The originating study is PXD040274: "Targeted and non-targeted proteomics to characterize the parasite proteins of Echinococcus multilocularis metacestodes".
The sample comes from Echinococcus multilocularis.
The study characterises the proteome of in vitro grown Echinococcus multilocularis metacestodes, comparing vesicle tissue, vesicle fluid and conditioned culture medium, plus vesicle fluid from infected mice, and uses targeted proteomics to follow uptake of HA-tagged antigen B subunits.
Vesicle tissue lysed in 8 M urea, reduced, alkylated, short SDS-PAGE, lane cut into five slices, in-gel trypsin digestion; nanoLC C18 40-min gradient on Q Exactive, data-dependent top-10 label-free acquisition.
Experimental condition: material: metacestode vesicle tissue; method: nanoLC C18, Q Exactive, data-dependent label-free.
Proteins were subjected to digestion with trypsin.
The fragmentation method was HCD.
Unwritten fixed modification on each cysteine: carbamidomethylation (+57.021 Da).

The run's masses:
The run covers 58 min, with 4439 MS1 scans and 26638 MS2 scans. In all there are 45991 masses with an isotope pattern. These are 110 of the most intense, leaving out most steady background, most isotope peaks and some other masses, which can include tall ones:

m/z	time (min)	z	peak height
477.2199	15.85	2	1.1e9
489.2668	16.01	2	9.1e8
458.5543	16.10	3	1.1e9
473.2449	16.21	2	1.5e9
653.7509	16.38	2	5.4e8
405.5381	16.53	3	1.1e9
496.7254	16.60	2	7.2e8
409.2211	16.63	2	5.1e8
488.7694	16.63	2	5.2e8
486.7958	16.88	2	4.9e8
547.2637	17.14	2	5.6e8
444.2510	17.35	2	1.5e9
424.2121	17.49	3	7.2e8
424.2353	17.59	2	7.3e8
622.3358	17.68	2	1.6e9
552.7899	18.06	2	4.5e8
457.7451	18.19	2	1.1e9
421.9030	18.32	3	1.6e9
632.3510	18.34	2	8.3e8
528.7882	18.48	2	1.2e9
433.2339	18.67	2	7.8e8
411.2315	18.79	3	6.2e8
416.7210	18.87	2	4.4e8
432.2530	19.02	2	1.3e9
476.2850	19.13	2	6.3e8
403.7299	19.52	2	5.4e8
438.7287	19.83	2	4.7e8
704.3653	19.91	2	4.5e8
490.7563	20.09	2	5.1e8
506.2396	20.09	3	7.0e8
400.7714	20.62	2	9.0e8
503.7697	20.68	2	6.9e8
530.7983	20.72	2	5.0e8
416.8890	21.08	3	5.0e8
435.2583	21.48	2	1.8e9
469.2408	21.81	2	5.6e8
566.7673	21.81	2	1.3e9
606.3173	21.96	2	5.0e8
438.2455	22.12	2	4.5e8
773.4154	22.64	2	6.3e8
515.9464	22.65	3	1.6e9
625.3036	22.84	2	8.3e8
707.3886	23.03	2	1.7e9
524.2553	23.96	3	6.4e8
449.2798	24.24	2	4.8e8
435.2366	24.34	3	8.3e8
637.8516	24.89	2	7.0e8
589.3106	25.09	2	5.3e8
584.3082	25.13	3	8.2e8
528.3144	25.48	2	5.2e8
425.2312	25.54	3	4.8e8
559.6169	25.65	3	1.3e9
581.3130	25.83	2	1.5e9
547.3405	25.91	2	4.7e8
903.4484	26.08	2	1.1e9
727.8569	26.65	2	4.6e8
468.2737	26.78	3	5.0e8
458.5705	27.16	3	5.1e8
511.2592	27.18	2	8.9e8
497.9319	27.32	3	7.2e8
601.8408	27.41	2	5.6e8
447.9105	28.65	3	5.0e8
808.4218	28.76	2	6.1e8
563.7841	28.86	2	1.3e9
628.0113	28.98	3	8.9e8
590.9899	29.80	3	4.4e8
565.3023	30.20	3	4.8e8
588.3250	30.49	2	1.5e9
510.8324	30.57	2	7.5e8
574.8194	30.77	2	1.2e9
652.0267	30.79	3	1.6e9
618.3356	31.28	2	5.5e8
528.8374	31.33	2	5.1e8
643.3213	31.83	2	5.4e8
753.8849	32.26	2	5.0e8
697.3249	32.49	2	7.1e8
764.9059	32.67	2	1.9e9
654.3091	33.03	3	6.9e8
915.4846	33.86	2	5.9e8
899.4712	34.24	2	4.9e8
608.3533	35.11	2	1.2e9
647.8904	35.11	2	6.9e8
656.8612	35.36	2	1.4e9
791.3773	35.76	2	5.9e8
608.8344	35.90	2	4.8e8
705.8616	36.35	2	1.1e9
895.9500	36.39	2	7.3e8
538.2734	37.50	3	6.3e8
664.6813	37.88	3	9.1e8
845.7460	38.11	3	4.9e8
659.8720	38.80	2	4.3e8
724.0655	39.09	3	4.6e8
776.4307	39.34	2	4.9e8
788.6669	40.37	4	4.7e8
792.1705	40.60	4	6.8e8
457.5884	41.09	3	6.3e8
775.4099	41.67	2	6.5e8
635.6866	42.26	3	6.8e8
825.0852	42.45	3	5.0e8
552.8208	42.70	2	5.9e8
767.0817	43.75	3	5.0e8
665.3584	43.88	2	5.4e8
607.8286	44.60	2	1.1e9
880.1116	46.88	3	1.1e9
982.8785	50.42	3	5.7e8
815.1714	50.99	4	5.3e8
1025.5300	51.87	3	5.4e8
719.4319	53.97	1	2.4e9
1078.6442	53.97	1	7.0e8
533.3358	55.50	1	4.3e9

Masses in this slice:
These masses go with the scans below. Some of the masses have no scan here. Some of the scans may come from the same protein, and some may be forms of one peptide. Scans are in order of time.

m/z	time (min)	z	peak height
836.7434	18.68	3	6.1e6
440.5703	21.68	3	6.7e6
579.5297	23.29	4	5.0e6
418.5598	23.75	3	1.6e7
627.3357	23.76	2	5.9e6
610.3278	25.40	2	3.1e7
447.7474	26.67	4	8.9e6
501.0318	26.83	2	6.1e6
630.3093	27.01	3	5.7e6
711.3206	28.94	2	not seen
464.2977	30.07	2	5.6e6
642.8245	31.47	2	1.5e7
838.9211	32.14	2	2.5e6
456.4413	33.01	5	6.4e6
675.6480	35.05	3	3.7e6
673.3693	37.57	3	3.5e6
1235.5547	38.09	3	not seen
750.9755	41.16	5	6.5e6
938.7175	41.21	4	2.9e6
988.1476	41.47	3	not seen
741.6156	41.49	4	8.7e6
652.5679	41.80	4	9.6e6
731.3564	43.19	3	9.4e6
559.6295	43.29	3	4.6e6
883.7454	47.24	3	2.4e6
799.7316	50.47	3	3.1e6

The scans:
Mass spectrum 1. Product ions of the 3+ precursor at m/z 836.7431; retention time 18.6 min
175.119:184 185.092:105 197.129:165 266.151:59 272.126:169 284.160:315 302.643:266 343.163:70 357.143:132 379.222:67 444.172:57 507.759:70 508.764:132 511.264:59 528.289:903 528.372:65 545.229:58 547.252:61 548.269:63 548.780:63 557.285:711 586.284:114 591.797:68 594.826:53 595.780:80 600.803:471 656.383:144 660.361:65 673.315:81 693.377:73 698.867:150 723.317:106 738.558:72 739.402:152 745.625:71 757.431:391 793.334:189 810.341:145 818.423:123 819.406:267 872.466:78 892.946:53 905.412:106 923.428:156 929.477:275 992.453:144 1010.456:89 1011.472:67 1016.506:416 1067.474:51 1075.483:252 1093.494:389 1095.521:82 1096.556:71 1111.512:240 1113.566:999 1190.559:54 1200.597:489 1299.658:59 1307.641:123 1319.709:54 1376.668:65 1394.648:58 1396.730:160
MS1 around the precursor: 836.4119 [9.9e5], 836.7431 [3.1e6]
Peptide call: not identified

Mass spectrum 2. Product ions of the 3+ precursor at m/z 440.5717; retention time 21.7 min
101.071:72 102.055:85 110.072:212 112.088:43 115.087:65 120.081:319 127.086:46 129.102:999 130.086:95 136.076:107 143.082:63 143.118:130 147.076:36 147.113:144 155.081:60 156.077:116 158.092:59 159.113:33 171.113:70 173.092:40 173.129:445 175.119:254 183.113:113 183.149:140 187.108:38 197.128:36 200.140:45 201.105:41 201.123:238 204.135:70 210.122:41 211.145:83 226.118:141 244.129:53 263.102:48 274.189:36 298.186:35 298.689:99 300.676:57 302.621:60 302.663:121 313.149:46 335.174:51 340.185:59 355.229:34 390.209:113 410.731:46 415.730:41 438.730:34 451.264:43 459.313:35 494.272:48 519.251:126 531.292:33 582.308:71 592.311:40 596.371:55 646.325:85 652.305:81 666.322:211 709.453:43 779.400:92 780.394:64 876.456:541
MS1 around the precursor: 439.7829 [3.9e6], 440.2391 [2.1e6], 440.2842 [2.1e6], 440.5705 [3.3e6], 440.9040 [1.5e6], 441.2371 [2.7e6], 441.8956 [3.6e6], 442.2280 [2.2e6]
Peptide call: VSEKPIFETNR 85% or ISDKPIFETNR 5%
More than one sequence is compatible with the scan.
Source protein: Calponin (A0A068Y8M5)
Fragment ions for the first candidate: 102.055: Imm-E; 112.088: Imm-R-NH3; 120.081: Imm-F; 158.092: y1-NH3; 159.113: a2; 175.119: y1; 187.108: b2; 390.209: y3; 438.730: y7²⁺; 494.272: y8-NH3²⁺; 519.251: y4; 666.322: y5; 779.400: y6; 876.456: y7

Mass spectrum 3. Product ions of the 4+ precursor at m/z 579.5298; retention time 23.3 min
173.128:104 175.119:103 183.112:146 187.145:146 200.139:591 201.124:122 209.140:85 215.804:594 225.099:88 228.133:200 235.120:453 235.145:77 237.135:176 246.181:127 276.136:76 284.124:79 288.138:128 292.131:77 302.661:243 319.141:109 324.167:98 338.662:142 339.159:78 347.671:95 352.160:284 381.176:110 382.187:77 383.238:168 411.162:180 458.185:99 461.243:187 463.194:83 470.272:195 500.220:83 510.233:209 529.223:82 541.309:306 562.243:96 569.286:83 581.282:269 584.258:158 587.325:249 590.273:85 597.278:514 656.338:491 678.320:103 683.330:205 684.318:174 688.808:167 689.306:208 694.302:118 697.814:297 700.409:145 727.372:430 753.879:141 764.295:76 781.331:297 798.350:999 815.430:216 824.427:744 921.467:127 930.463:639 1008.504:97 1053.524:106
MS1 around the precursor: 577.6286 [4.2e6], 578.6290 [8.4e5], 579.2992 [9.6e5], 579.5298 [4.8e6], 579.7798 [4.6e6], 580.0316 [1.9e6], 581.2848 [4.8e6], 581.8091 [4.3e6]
Peptide call: NGFQHVDPHFQSPPADASHVK 99%
Source protein: Aconitate hydratase, mitochondrial (EmuJ_000158800, A0A087VZY6)
Fragment ions: 209.140: internal HV-CO; 225.099: internal SH; 235.120: internal PH; 237.135: internal HV; 246.181: y2; 276.136: internal FQ; 284.124: internal PAD; 319.141: b3; 324.167: internal SHV; 352.160: internal HVD; 381.176: internal PPAD; 382.187: internal PHF; 383.238: y3; 411.162: internal DASH; 461.243: y9²⁺; 470.272: y4; 541.309: y5; 584.258: b5; 590.273: b10²⁺; 597.278: internal PHFQS; 656.338: y6; 683.330: b6; 688.808: b12-H2O²⁺; 689.306: b12-NH3²⁺; 697.814: b12²⁺; 727.372: y7; 781.331: b7-NH3; 798.350: b7; 824.427: y8; 921.467: y9; 1008.504: y10

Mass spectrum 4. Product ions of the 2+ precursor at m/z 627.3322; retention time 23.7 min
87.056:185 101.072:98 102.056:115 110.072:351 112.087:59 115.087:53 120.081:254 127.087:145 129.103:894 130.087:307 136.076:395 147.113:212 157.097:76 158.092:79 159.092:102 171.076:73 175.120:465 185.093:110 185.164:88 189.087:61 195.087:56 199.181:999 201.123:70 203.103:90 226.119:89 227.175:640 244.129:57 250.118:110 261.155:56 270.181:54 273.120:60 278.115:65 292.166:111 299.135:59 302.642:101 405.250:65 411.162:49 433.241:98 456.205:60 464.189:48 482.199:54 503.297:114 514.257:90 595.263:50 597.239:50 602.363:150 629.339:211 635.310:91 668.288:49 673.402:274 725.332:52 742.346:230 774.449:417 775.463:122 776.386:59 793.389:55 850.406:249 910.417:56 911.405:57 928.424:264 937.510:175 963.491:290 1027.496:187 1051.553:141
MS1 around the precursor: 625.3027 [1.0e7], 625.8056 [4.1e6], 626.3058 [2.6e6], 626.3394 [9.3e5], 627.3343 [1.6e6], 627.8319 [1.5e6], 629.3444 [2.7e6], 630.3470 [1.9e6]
Peptide call: LIVWDGHTANK 90%
Source protein: Guanine nucleotide binding protein subunit beta (A0A068Y1S0)
Fragment ions: 87.056: Imm-N; 110.072: Imm-H; 129.103: y1-H2O; 130.087: y1-NH3; 147.113: y1; 159.092: Imm-W; 199.181: a2; 227.175: b2; 244.129: y2-NH3; 261.155: y2; 411.162: internal DGHT; 433.241: y4; 456.205: y8-NH3²⁺; 514.257: y9²⁺; 742.346: y7; 910.417: y8-H2O; 911.405: y8-NH3; 928.424: y8; 1027.496: y9

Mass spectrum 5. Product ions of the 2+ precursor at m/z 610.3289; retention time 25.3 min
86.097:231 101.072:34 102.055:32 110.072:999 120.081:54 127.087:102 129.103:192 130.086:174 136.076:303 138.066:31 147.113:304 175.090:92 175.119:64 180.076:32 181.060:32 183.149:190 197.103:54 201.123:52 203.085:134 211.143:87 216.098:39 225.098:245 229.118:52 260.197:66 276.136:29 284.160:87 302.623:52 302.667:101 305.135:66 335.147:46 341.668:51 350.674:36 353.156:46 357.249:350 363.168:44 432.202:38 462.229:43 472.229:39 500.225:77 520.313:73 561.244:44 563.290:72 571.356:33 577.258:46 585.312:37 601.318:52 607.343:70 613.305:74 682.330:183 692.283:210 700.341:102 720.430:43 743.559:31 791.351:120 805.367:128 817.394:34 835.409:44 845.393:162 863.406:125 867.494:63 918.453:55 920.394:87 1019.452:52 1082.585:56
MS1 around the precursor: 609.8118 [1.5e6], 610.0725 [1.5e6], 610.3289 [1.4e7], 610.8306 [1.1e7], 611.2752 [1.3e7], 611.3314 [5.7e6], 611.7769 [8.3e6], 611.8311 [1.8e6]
Peptide call: TM(+15.99)WKDGKPLK 25%
Source protein: Mitochondrial F1F0 ATP synthase subunit epsilon (EmuJ_001153000, A0A068YNM3), if the peptide is right
Fragment ions: 86.097: Imm-L/I; 129.103: y1-H2O; 130.086: y1-NH3; 147.113: y1; 260.197: y2; 357.249: y3; 432.202: b7²⁺; 601.318: p-H2O²⁺; 835.409: a7; 845.393: b7-H2O; 863.406: b7
Probably mixed in: AMVEVMECPR [z=2] - 175.119: y1; 203.085: b2; 561.244: y4; 692.283: y5; 791.351: y6; 920.394: y7

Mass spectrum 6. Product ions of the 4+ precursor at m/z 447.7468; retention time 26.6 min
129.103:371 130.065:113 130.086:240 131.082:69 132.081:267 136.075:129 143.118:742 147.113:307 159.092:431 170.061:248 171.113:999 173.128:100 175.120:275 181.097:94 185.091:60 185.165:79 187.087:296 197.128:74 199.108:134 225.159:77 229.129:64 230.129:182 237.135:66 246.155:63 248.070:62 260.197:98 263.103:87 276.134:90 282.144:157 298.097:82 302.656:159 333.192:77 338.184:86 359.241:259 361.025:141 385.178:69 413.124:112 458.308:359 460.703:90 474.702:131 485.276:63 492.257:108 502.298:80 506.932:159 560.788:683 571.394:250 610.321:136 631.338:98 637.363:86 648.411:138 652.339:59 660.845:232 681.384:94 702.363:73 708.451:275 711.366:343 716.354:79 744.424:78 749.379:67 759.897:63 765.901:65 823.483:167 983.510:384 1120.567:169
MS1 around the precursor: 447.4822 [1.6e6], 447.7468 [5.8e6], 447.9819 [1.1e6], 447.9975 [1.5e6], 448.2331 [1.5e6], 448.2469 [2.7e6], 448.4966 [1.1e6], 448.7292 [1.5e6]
Peptide call: VAVPTTVHCDHLVLAR 99%
Source protein: Aconitate hydratase, mitochondrial (EmuJ_000158800, A0A087VZY6)
Fragment ions: 143.118: a2; 171.113: b2; 175.120: y1; 181.097: internal PT-H2O; 197.128: internal VP; 199.108: internal PT; 229.129: y2-NH3; 237.135: internal VH; 246.155: y2; 298.097: internal HC; 338.184: internal TVH; 359.241: y3; 413.124: internal HCD; 458.308: y4; 492.257: y8²⁺; 506.932: y13³⁺; 560.788: y9²⁺; 571.394: y5; 610.321: y10²⁺; 652.339: y11-NH3²⁺; 660.845: y11²⁺; 702.363: y12-H2O²⁺; 708.451: y6; 711.366: y12²⁺; 759.897: y13²⁺; 823.483: y7; 983.510: y8; 1120.567: y9

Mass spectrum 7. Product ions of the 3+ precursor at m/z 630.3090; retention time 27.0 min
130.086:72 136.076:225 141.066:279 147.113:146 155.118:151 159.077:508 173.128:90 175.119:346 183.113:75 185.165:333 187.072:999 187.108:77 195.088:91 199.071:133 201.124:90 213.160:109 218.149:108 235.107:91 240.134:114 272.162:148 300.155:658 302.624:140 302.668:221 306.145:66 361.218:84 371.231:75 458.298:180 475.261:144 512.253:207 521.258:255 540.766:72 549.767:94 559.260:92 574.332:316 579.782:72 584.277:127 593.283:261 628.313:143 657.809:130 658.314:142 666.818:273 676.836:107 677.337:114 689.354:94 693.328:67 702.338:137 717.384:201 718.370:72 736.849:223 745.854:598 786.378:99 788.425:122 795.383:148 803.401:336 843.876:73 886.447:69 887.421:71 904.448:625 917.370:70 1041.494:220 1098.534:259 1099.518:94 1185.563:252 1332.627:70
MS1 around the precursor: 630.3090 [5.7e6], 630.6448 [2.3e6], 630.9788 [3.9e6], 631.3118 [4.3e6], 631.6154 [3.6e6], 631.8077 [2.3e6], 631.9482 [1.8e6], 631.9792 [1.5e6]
Peptide call: GELVSAFSGHTNDVNSVR 99%
Source protein: Guanine nucleotide binding protein subunit beta (A0A068Y1S0)
Fragment ions: 159.077: a2; 175.119: y1; 185.165: internal LV-CO; 187.072: b2; 187.108: internal VS; 195.088: internal GH; 213.160: internal LV; 235.107: internal FS; 272.162: a3; 300.155: b3; 306.145: internal SAF; 361.218: y3; 371.231: internal LVSA; 475.261: y4; 512.253: y9-H2O²⁺; 521.258: y9²⁺; 540.766: y10-H2O²⁺; 549.767: y10²⁺; 574.332: y5; 584.277: y11-H2O²⁺; 593.283: y11²⁺; 657.809: y12-H2O²⁺; 658.314: y12-NH3²⁺; 666.818: y12²⁺; 689.354: y6; 693.328: y13-H2O²⁺; 702.338: y13²⁺; 736.849: y14-H2O²⁺; 745.854: y14²⁺; 786.378: y7-NH3; 795.383: y15²⁺; 803.401: y7; 886.447: y8-H2O; 887.421: y8-NH3; 904.448: y8; 1041.494: y9; 1098.534: y10; 1185.563: y11; 1332.627: y12

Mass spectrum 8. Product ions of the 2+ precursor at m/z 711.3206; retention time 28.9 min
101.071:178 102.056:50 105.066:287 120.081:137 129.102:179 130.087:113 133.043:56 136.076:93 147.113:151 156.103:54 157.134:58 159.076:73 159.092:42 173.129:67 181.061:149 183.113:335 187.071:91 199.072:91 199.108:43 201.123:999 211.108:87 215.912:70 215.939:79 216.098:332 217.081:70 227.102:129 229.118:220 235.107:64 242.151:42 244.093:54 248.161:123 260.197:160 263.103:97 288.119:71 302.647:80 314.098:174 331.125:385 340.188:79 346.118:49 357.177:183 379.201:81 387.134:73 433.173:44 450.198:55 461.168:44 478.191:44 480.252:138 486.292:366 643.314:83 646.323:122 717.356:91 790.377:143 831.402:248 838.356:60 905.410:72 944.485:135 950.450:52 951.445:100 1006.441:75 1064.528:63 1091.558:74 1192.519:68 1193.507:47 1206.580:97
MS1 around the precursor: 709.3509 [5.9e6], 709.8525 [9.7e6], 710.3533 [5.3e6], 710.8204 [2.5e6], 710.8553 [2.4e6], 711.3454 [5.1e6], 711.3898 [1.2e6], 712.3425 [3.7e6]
Peptide call: EVADTDFYTMTK via the M+1 peak 99%
Source protein: Guanine nucleotide binding protein subunit beta (A0A068Y1S0)
Fragment ions: 102.056: a1; 120.081: Imm-F; 129.102: y1-H2O; 130.087: y1-NH3; 136.076: Imm-Y; 147.113: y1; 201.123: a2; 211.108: b2-H2O; 229.118: b2; 248.161: y2; 288.119: internal ADT; 379.201: y3; 480.252: y4; 643.314: y5; 790.377: y6; 905.410: y7; 1192.519: y10

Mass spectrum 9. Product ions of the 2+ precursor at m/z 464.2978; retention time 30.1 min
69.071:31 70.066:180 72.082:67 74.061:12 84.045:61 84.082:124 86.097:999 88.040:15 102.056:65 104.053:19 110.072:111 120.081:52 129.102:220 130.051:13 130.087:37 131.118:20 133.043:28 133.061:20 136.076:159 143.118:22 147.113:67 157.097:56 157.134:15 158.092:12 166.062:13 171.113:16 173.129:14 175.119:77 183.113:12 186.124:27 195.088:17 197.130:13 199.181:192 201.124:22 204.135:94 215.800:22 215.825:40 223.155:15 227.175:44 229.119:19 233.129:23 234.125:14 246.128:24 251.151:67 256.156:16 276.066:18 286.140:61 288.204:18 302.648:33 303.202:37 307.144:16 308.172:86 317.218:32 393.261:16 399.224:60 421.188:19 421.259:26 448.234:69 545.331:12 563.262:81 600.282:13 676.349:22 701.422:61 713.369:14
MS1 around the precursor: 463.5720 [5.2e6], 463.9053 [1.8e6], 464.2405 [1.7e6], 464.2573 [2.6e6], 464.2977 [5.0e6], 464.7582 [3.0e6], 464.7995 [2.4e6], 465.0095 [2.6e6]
Peptide call: IIGVELVGK 99%
Source protein: Aconitate hydratase, mitochondrial (EmuJ_000158800, A0A087VZY6)
Fragment ions: 72.082: Imm-V; 84.045: Imm-E-H2O; 84.082: Imm-K-NH3; 86.097: Imm-L/I; 102.056: Imm-E; 129.102: y1-H2O; 130.087: y1-NH3; 143.118: internal IG-CO; 147.113: y1; 157.097: internal GV; 171.113: internal IG; 186.124: y2-H2O; 199.181: a2; 201.124: internal VE-CO; 204.135: y2; 227.175: b2; 229.119: internal VE; 286.140: internal GVE; 303.202: y3; 399.224: internal IGVE; 545.331: y5; 701.422: y7

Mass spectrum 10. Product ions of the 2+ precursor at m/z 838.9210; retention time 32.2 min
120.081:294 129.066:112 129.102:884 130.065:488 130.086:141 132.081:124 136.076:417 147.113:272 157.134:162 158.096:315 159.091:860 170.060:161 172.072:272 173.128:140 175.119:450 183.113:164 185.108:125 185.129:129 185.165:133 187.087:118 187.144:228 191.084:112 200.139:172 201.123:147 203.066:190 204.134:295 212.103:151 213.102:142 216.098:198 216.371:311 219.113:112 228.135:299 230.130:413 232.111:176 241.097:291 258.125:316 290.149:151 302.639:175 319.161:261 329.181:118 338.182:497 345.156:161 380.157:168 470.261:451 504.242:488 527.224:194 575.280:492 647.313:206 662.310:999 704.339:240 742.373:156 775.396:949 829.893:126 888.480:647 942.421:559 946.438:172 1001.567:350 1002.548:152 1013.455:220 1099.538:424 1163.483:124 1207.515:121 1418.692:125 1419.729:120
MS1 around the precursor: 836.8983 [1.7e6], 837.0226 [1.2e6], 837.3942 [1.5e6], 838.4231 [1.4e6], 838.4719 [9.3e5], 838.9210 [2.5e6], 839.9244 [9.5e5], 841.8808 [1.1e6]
Peptide call: WASDSQLILSAGQDGK via the M+1 peak 99%
Source protein: Guanine nucleotide binding protein subunit beta (A0A068Y1S0)
Fragment ions: 129.102: y1-H2O; 130.086: y1-NH3; 147.113: y1; 159.091: Imm-W; 204.134: y2; 216.098: internal SAG; 230.130: a2; 258.125: b2; 319.161: y3; 329.181: internal SQL; 345.156: b3; 504.242: y5; 575.280: y6; 662.310: y7; 775.396: y8; 888.480: y9; 1001.567: y10

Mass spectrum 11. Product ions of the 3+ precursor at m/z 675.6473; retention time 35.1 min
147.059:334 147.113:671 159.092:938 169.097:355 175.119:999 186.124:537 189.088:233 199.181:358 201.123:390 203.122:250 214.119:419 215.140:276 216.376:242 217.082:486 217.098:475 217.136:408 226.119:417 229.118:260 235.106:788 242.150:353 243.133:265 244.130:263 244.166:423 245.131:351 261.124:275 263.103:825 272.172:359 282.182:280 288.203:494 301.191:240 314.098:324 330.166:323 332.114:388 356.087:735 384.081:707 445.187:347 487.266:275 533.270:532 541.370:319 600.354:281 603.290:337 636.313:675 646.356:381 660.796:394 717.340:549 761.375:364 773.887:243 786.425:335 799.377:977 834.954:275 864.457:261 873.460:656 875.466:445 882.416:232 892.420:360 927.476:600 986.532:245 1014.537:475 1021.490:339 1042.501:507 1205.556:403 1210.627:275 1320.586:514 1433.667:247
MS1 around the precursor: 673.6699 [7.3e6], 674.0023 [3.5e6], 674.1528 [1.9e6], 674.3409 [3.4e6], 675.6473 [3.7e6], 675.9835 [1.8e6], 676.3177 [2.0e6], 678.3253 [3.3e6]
Peptide call: FDSEILDYDKYCSTLR 99%
Source protein: Aconitate hydratase, mitochondrial (EmuJ_000158800, A0A087VZY6)
Fragment ions: 175.119: y1; 186.124: y3-H2O²⁺; 235.106: a2; 263.103: b2; 288.203: y2; 330.166: internal SEI; 603.290: y9²⁺; 636.313: y5; 660.796: y10²⁺; 717.340: y11²⁺; 773.887: y12²⁺; 799.377: y6; 927.476: y7; 1042.501: y8; 1205.556: y9; 1320.586: y10; 1433.667: y11

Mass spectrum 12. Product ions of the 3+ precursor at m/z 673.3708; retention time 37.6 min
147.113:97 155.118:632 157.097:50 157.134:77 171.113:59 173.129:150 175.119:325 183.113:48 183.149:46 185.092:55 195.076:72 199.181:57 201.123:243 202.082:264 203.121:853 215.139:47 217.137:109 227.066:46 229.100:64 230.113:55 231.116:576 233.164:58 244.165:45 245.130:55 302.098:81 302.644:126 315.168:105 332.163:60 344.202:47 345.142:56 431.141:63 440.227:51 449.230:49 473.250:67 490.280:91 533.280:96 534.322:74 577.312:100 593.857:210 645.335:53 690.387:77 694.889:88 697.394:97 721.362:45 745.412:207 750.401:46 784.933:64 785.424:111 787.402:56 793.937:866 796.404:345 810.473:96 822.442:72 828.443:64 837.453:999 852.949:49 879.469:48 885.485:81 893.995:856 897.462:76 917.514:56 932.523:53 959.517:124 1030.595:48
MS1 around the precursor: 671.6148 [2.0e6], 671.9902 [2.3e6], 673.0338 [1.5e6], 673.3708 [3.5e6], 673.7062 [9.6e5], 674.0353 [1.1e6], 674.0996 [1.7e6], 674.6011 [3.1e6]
Peptide call: VMISPTSDRLQVLSPFAR via the M+1 peak 99%
Source protein: Aconitate hydratase, mitochondrial (EmuJ_000158800, A0A087VZY6)
Fragment ions: 157.097: internal SP-CO; 173.129: internal IS-CO; 175.119: y1; 183.113: internal IS-H2O; 185.092: internal SP; 201.123: internal IS; 203.121: a2; 217.137: internal MI-CO; 231.116: b2; 245.130: internal MI; 332.163: internal MIS; 344.202: b3; 473.250: y4-NH3; 490.280: y4; 577.312: y5; 593.857: y10²⁺; 690.387: y6; 694.889: y12²⁺; 745.412: y13²⁺; 784.933: y14-H2O²⁺; 785.424: y14-NH3²⁺; 793.937: y14²⁺; 828.443: y15-H2O²⁺; 837.453: y15²⁺; 885.485: y16-NH3²⁺; 893.995: y16²⁺; 917.514: y8; 959.517: y17²⁺; 1030.595: y9

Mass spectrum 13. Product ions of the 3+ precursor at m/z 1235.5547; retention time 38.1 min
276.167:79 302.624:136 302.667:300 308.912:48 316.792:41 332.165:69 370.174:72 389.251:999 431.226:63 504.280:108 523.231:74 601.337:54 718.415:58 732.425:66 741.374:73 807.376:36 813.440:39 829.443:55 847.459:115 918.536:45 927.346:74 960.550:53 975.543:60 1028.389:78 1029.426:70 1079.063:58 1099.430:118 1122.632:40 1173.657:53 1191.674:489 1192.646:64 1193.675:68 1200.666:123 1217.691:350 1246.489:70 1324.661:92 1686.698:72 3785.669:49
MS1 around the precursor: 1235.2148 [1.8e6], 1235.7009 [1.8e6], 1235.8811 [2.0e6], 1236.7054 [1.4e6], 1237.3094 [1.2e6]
Peptide call: STQLFEGHEQDVNGVDIFPSGQAFATSSDDTSCR via the M+2 peak 50% or STQLFEGHEQDVN(+0.98)GVDIFPSGQAFATSSDDTSCR via the M+1 peak 10%
A deamidated peptide is hard to tell from a heavier isotope of the unmodified one.
Source protein: Guanine nucleotide binding protein subunit beta (A0A068Y1S0), if the peptide is right
Fragment ions for the first candidate: 523.231: y4; 927.346: y8; 1028.389: y9; 1099.430: y10; 1246.489: y11; 1686.698: y16

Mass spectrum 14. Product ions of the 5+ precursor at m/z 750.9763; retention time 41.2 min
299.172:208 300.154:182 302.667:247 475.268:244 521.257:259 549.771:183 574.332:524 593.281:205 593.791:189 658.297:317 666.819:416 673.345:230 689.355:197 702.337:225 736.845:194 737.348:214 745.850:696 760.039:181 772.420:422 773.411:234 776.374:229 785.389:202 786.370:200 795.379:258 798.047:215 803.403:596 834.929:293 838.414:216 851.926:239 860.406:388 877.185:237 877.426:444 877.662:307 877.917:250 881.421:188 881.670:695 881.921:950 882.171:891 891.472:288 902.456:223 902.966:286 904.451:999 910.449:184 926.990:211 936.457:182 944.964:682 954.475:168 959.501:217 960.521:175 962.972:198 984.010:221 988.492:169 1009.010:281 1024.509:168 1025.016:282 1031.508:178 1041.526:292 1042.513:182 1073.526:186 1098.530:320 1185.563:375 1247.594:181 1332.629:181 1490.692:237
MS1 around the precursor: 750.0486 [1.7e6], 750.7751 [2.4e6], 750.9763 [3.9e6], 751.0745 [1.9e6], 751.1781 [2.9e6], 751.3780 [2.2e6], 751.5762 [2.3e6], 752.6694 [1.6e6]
Peptide call: LLSSSGDKTLGLWDMEKGELVSAFSGHTNDVNSVR via the M+1 peak 99%
Source protein: Guanine nucleotide binding protein subunit beta (A0A068Y1S0)
Fragment ions: 300.154: internal GEL; 475.268: y4; 521.257: y9²⁺; 549.771: y10²⁺; 574.332: y5; 593.281: y11²⁺; 658.297: y12-NH3²⁺; 666.819: y12²⁺; 689.355: y6; 702.337: y13²⁺; 736.845: y14-H2O²⁺; 737.348: y14-NH3²⁺; 745.850: y14²⁺; 785.389: y7-H2O; 786.370: y7-NH3; 795.379: y15²⁺; 798.047: y22³⁺; 803.403: y7; 851.926: y16²⁺; 904.451: y8; 936.457: y18-NH3²⁺; 944.964: y18²⁺; 954.475: y26³⁺; 1009.010: y19²⁺; 1024.509: b19²⁺; 1025.016: b19²⁺ M+1; 1041.526: y9; 1073.526: y20²⁺; 1098.530: y10; 1185.563: y11; 1332.629: y12; 1490.692: y14

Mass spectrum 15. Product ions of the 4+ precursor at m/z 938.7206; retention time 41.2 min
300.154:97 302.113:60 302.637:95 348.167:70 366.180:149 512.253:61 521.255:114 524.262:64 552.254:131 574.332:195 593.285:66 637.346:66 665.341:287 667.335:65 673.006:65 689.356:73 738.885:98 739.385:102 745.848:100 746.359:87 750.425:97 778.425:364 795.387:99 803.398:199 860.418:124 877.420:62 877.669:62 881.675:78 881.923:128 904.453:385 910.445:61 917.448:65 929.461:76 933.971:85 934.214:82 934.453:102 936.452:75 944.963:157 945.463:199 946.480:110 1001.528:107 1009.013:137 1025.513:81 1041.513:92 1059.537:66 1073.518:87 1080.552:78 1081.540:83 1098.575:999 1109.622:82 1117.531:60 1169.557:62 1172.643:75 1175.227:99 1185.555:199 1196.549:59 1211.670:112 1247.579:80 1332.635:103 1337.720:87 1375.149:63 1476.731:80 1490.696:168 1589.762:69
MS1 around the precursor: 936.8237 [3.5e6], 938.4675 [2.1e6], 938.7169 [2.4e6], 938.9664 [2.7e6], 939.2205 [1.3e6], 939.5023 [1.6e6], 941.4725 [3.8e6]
Peptide call: LLSSSGDKTLGLWDMEKGELVSAFSGHTNDVNSVR via the M+2 peak 90%
Source protein: Guanine nucleotide binding protein subunit beta (A0A068Y1S0)
Fragment ions: 300.154: internal GEL; 512.253: y9-H2O²⁺; 521.255: y9²⁺; 574.332: y5; 593.285: y11²⁺; 673.006: y19³⁺; 689.356: y6; 745.848: y14²⁺; 795.387: y15²⁺; 803.398: y7; 881.675: y33⁴⁺; 881.923: y33⁴⁺ M+1; 904.453: y8; 933.971: p-NH3⁴⁺; 934.214: p-NH3⁴⁺ M+1; 936.452: y18-NH3²⁺; 944.963: y18²⁺; 945.463: y18²⁺ M+1; 1009.013: y19²⁺; 1041.513: y9; 1073.518: y20²⁺; 1172.643: b12; 1175.227: y33³⁺; 1185.555: y11; 1196.549: y22²⁺; 1332.635: y12; 1490.696: y14; 1589.762: y15

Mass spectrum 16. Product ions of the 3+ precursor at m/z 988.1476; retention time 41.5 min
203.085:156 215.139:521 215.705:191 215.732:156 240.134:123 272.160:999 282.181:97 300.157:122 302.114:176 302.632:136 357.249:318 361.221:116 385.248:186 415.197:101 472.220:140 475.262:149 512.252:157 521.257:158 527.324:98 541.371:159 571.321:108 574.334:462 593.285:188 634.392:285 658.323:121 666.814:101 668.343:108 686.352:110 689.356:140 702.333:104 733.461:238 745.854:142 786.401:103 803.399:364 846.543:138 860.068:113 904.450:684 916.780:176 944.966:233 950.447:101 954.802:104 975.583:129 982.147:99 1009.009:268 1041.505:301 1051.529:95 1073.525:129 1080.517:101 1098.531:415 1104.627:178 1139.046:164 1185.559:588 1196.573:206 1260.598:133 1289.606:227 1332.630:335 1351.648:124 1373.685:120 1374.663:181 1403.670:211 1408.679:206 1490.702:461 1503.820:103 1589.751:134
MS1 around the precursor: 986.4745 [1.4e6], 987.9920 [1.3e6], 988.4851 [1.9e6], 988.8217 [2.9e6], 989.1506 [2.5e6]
Compared with scan 7, this peptide measures about 1073.52 Da heavier. The peaks in common include scan 7's y9²⁺, y10, y11, y11²⁺, y12, y12²⁺, y13²⁺ and y14²⁺. Shifted by that mass: that scan's b2 to 1260.598 (b11 here), b3 to 1373.685 (b12 here).
Peptide call: TLGLWDMEKGELVSAFSGHTNDVNSVR 99%
Source protein: Guanine nucleotide binding protein subunit beta (A0A068Y1S0)
Fragment ions: 215.139: b2; 272.160: b3; 300.157: internal GEL; 302.114: internal WD; 357.249: a4; 361.221: y3; 385.248: b4; 415.197: internal LWD; 472.220: internal GLWD; 475.262: y4; 512.252: y9-H2O²⁺; 521.257: y9²⁺; 571.321: b5; 574.334: y5; 593.285: y11²⁺; 666.814: y12²⁺; 668.343: b6-H2O; 686.352: b6; 689.356: y6; 702.333: y13²⁺; 745.854: y14²⁺; 803.399: y7; 904.450: y8; 916.780: y25³⁺; 944.966: y18²⁺; 982.147: p-H2O³⁺; 1009.009: y19²⁺; 1041.505: y9; 1073.525: y20²⁺; 1080.517: b20²⁺; 1098.531: y10; 1139.046: y21²⁺; 1185.559: y11; 1196.573: y22²⁺; 1260.598: b11; 1289.606: y23²⁺; 1332.630: y12; 1373.685: b12; 1374.663: y25²⁺; 1403.670: y13; 1490.702: y14; 1589.751: y15

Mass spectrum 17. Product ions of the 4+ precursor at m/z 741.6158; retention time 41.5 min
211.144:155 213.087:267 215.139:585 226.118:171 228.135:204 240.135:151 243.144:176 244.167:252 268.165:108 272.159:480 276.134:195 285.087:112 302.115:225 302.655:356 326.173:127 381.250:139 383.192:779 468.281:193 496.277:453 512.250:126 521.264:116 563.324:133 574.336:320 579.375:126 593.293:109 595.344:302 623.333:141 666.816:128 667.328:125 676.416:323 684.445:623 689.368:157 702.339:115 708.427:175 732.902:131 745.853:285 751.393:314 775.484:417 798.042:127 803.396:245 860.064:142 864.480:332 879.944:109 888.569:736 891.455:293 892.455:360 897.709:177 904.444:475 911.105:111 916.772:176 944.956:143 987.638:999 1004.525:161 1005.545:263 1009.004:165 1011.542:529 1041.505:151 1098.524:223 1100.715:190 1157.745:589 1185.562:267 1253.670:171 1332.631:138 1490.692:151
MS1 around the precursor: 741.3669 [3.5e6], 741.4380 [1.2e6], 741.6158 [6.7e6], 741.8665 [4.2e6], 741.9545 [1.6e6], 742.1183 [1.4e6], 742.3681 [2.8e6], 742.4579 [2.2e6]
Peptide call: TLGLWDMEKGELVSAFSGHTNDVNSVR via the M+1 peak 99%
Source protein: Guanine nucleotide binding protein subunit beta (A0A068Y1S0)
Fragment ions: 215.139: b2; 244.167: a3; 272.159: b3; 512.250: y9-H2O²⁺; 521.264: y9²⁺; 574.336: y5; 593.293: y11²⁺; 666.816: y12²⁺; 689.368: y6; 702.339: y13²⁺; 745.853: y14²⁺; 798.042: y22³⁺; 803.396: y7; 860.064: y23³⁺; 904.444: y8; 916.772: y25³⁺; 944.956: y18²⁺; 1009.004: y19²⁺; 1041.505: y9; 1098.524: y10; 1185.562: y11; 1332.631: y12; 1490.692: y14

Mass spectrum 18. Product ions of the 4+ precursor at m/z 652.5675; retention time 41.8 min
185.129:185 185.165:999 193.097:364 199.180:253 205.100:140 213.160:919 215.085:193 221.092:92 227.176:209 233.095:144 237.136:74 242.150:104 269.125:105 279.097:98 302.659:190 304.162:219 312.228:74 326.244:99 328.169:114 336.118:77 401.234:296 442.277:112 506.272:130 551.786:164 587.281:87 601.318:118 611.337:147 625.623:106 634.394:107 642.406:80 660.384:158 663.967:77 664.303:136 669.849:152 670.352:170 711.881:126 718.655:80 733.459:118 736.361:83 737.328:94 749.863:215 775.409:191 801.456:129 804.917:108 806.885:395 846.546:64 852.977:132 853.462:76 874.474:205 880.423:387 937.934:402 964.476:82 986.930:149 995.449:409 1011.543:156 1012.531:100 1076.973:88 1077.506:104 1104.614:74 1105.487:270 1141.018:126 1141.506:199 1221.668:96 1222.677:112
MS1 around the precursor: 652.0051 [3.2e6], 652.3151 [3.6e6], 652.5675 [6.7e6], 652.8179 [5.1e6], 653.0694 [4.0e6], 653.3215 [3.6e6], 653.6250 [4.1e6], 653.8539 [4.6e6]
Peptide call: VLIAGYDDFNCHVWDVLREER via the M+1 peak 99%
Source protein: Guanine nucleotide binding protein subunit beta (A0A068Y1S0)
Fragment ions: 185.129: internal IA; 185.165: a2; 193.097: internal GY-CO; 199.180: internal LI-CO; 213.160: b2; 221.092: internal GY; 227.176: internal LI; 237.136: internal HV; 242.150: internal IAG; 279.097: internal YD; 304.162: y2; 326.244: b3; 336.118: internal GYD; 401.234: y6²⁺; 551.786: y8²⁺; 587.281: y13³⁺; 601.318: y9²⁺; 625.623: y14³⁺; 663.967: y15³⁺; 664.303: y15³⁺ M+1; 669.849: y10²⁺; 670.352: y10²⁺ M+1; 737.328: y17³⁺; 749.863: y11²⁺; 801.456: y6; 806.885: y12²⁺; 880.423: y13²⁺; 937.934: y14²⁺; 986.930: y15-NH3²⁺; 995.449: y15²⁺; 1076.973: y16²⁺; 1105.487: y17²⁺; 1141.018: y18²⁺

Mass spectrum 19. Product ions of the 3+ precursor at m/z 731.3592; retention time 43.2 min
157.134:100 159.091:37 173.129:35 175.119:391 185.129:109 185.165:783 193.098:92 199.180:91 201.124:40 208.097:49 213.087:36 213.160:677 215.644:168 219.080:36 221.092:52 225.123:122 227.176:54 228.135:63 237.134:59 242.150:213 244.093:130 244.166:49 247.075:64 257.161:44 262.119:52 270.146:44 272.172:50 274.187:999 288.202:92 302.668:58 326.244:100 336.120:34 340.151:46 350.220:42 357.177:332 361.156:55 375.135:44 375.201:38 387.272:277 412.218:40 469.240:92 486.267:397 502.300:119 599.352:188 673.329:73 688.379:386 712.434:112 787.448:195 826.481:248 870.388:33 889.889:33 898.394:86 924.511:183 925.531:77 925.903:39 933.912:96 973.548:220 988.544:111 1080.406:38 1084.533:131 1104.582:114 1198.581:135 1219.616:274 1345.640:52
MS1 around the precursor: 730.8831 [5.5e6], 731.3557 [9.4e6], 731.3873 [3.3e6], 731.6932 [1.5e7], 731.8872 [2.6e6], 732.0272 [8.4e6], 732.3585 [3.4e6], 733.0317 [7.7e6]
Peptide call: VLIAGYDDFNCHVWDVLR 99%
Source protein: Guanine nucleotide binding protein subunit beta (A0A068Y1S0)
Fragment ions: 157.134: internal IA-CO; 159.091: Imm-W; 175.119: y1; 185.129: internal IA; 185.165: a2; 193.098: internal GY-CO; 199.180: internal LI-CO; 213.160: b2; 221.092: internal GY; 227.176: internal LI; 237.134: internal HV; 262.119: internal FN; 288.202: y2; 326.244: b3; 336.120: internal GYD; 387.272: y3; 502.300: y4; 599.352: b6-H2O; 673.329: y10²⁺; 688.379: y5; 787.448: y6; 889.889: y14-NH3²⁺; 898.394: y14²⁺; 924.511: y7; 933.912: y15²⁺; 1084.533: y8; 1198.581: y9; 1345.640: y10
Probably mixed in: LQDMFNLLPDVR [z=2] - 242.150: b2; 274.187: y2; 357.177: b3; 486.267: y4; 712.434: y6; 826.481: y7; 973.548: y8; 1104.582: y9; 1219.616: y10

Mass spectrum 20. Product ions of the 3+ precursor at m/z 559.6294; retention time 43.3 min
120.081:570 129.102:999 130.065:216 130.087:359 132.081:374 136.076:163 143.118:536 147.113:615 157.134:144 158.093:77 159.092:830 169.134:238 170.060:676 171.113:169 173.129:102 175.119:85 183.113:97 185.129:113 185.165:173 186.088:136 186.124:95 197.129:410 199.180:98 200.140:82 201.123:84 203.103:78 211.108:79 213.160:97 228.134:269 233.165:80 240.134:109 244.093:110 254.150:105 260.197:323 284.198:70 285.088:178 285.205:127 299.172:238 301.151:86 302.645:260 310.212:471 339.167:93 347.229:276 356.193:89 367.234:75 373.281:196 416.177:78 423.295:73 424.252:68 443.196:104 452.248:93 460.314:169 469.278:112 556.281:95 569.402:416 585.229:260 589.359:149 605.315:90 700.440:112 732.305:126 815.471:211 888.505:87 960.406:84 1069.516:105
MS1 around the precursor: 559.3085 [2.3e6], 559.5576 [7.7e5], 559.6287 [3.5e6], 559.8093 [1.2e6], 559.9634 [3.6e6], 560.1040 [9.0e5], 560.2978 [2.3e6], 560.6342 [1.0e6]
Peptide call: WDGKDFLDMPVLIK 90%
Source protein: Aconitate hydratase, mitochondrial (EmuJ_000158800, A0A087VZY6)
Fragment ions: 120.081: Imm-F; 129.102: y1-H2O; 130.087: y1-NH3; 147.113: y1; 159.092: Imm-W; 260.197: y2; 285.205: y5²⁺; 301.151: internal DGK; 310.212: internal PVL; 373.281: y3; 416.177: internal DGKD; 423.295: internal PVLI; 443.196: internal DMPV; 569.402: y5; 585.229: b5-NH3; 700.440: y6; 732.305: b6-NH3; 815.471: y7; 960.406: b8-NH3

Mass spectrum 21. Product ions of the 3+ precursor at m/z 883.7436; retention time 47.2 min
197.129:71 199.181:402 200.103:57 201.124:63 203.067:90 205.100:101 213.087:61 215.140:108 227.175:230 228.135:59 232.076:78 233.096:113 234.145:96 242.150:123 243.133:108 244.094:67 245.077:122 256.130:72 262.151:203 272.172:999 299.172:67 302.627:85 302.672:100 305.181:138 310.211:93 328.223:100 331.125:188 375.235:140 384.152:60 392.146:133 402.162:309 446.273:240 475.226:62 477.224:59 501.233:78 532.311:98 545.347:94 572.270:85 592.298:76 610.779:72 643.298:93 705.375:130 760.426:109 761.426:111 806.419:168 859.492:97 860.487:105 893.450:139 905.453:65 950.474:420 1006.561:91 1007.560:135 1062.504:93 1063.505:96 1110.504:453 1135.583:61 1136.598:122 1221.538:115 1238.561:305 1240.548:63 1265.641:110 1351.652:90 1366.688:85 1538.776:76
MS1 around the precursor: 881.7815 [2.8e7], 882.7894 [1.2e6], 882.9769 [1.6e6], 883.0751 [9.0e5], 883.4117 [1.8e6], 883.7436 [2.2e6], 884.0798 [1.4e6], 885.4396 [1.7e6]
Peptide call: SDQAVAAYVDEFIQCGSTCVALSR via the M+2 peak 99%
Source protein: Guanine nucleotide binding protein subunit beta (A0A068Y1S0)
Fragment ions: 200.103: internal QA; 201.124: internal LS; 203.067: b2; 242.150: internal IQ; 244.094: internal DQ; 245.077: internal DE; 262.151: y2; 299.172: internal QAV; 331.125: b3; 375.235: y3; 384.152: b4-H2O; 392.146: internal DEF; 402.162: b4; 446.273: y4; 501.233: b5; 545.347: y5; 572.270: b6; 610.779: y11-H2O²⁺; 643.298: b7; 705.375: y6; 806.419: y7; 893.450: y8; 950.474: y9; 1110.504: y10; 1221.538: y11-NH3; 1238.561: y11; 1351.652: y12

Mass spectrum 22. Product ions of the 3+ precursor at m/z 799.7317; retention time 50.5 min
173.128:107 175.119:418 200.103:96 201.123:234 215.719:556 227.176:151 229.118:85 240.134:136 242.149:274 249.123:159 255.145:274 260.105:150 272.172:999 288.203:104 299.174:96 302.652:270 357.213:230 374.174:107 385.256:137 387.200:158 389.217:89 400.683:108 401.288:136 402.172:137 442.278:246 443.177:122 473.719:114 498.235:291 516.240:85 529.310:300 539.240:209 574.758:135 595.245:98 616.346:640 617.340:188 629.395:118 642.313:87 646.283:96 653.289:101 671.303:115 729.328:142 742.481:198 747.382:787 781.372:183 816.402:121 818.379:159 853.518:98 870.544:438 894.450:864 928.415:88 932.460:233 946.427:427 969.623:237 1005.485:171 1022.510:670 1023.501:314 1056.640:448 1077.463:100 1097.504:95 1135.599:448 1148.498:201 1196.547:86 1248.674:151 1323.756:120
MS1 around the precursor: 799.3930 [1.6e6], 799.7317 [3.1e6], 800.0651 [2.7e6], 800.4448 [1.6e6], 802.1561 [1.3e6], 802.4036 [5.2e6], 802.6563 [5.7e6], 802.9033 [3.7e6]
Peptide call: VTMQDATAQMAILQFMSSGLPR via the M+1 peak 99%
Source protein: Aconitate hydratase, mitochondrial (EmuJ_000158800, A0A087VZY6)
Fragment ions: 173.128: a2; 175.119: y1; 200.103: internal AQ; 201.123: b2; 227.176: internal IL; 242.149: internal LQ; 255.145: y2-NH3; 260.105: internal MQ; 272.172: y2; 385.256: y3; 389.217: internal LQF; 442.278: y4; 529.310: y5; 616.346: y6; 646.283: b6; 729.328: b7-H2O; 747.382: y7; 818.379: b8; 894.450: y8; 928.415: b9-H2O; 946.427: b9; 1005.485: y9-NH3; 1022.510: y9; 1077.463: b10; 1135.599: y10; 1148.498: b11; 1248.674: y11

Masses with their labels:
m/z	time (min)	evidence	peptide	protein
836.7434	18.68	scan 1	not assigned	-
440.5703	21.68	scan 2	VSEKPIFETNR	Calponin (A0A068Y8M5)
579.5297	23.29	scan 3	NGFQHVDPHFQSPPADASHVK	Aconitate hydratase, mitochondrial (A0A087VZY6)
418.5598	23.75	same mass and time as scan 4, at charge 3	LIVWDGHTANK	Guanine nucleotide binding protein subunit beta (A0A068Y1S0)
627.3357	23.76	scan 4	LIVWDGHTANK	Guanine nucleotide binding protein subunit beta (A0A068Y1S0)
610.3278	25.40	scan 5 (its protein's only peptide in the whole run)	TM(+15.99)WKDGKPLK (only a guess)	Mitochondrial F1F0 ATP synthase subunit epsilon (A0A068YNM3), if the peptide is right (rests on one peptide)
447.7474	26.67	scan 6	VAVPTTVHCDHLVLAR	Aconitate hydratase, mitochondrial (A0A087VZY6)
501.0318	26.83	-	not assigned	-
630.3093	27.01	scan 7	GELVSAFSGHTNDVNSVR	Guanine nucleotide binding protein subunit beta (A0A068Y1S0)
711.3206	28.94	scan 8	EVADTDFYTMTK via the M+1 peak	Guanine nucleotide binding protein subunit beta (A0A068Y1S0)
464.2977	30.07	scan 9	IIGVELVGK	Aconitate hydratase, mitochondrial (A0A087VZY6)
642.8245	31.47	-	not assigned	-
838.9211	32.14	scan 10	WASDSQLILSAGQDGK via the M+1 peak	Guanine nucleotide binding protein subunit beta (A0A068Y1S0)
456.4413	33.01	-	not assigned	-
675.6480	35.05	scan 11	FDSEILDYDKYCSTLR	Aconitate hydratase, mitochondrial (A0A087VZY6)
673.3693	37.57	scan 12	VMISPTSDRLQVLSPFAR via the M+1 peak	Aconitate hydratase, mitochondrial (A0A087VZY6)
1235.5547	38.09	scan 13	STQLFEGHEQDVNGVDIFPSGQAFATSSDDTSCR via the M+2 peak (only a guess)	Guanine nucleotide binding protein subunit beta (A0A068Y1S0), if the peptide is right
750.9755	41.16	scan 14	LLSSSGDKTLGLWDMEKGELVSAFSGHTNDVNSVR via the M+1 peak	Guanine nucleotide binding protein subunit beta (A0A068Y1S0)
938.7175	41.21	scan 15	LLSSSGDKTLGLWDMEKGELVSAFSGHTNDVNSVR via the M+2 peak	Guanine nucleotide binding protein subunit beta (A0A068Y1S0)
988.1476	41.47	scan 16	TLGLWDMEKGELVSAFSGHTNDVNSVR	Guanine nucleotide binding protein subunit beta (A0A068Y1S0)
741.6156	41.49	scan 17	TLGLWDMEKGELVSAFSGHTNDVNSVR via the M+1 peak	Guanine nucleotide binding protein subunit beta (A0A068Y1S0)
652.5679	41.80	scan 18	VLIAGYDDFNCHVWDVLREER via the M+1 peak	Guanine nucleotide binding protein subunit beta (A0A068Y1S0)
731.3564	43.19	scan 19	VLIAGYDDFNCHVWDVLR	Guanine nucleotide binding protein subunit beta (A0A068Y1S0)
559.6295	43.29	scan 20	WDGKDFLDMPVLIK	Aconitate hydratase, mitochondrial (A0A087VZY6)
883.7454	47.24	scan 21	SDQAVAAYVDEFIQCGSTCVALSR via the M+2 peak	Guanine nucleotide binding protein subunit beta (A0A068Y1S0)
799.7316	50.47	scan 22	VTMQDATAQMAILQFMSSGLPR via the M+1 peak	Aconitate hydratase, mitochondrial (A0A087VZY6)

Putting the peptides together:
- Scans 3, 6, 9, 11, 12, 20 and 22: 7 peptides of Aconitate hydratase, mitochondrial (EmuJ_000158800, A0A087VZY6). These scans cover residues 34-49, 92-129, 225-233 and 533-585 of its 781 residues.
- Scans 4, 7, 8, 10, 14, 15, 16, 17, 18, 19 and 21: 9 peptides of Guanine nucleotide binding protein subunit beta (A0A068Y1S0). These scans cover residues 40-51, 79-105, 174-208, 275-298 and 302-322 of its 360 residues. Scan 13 may belong here too.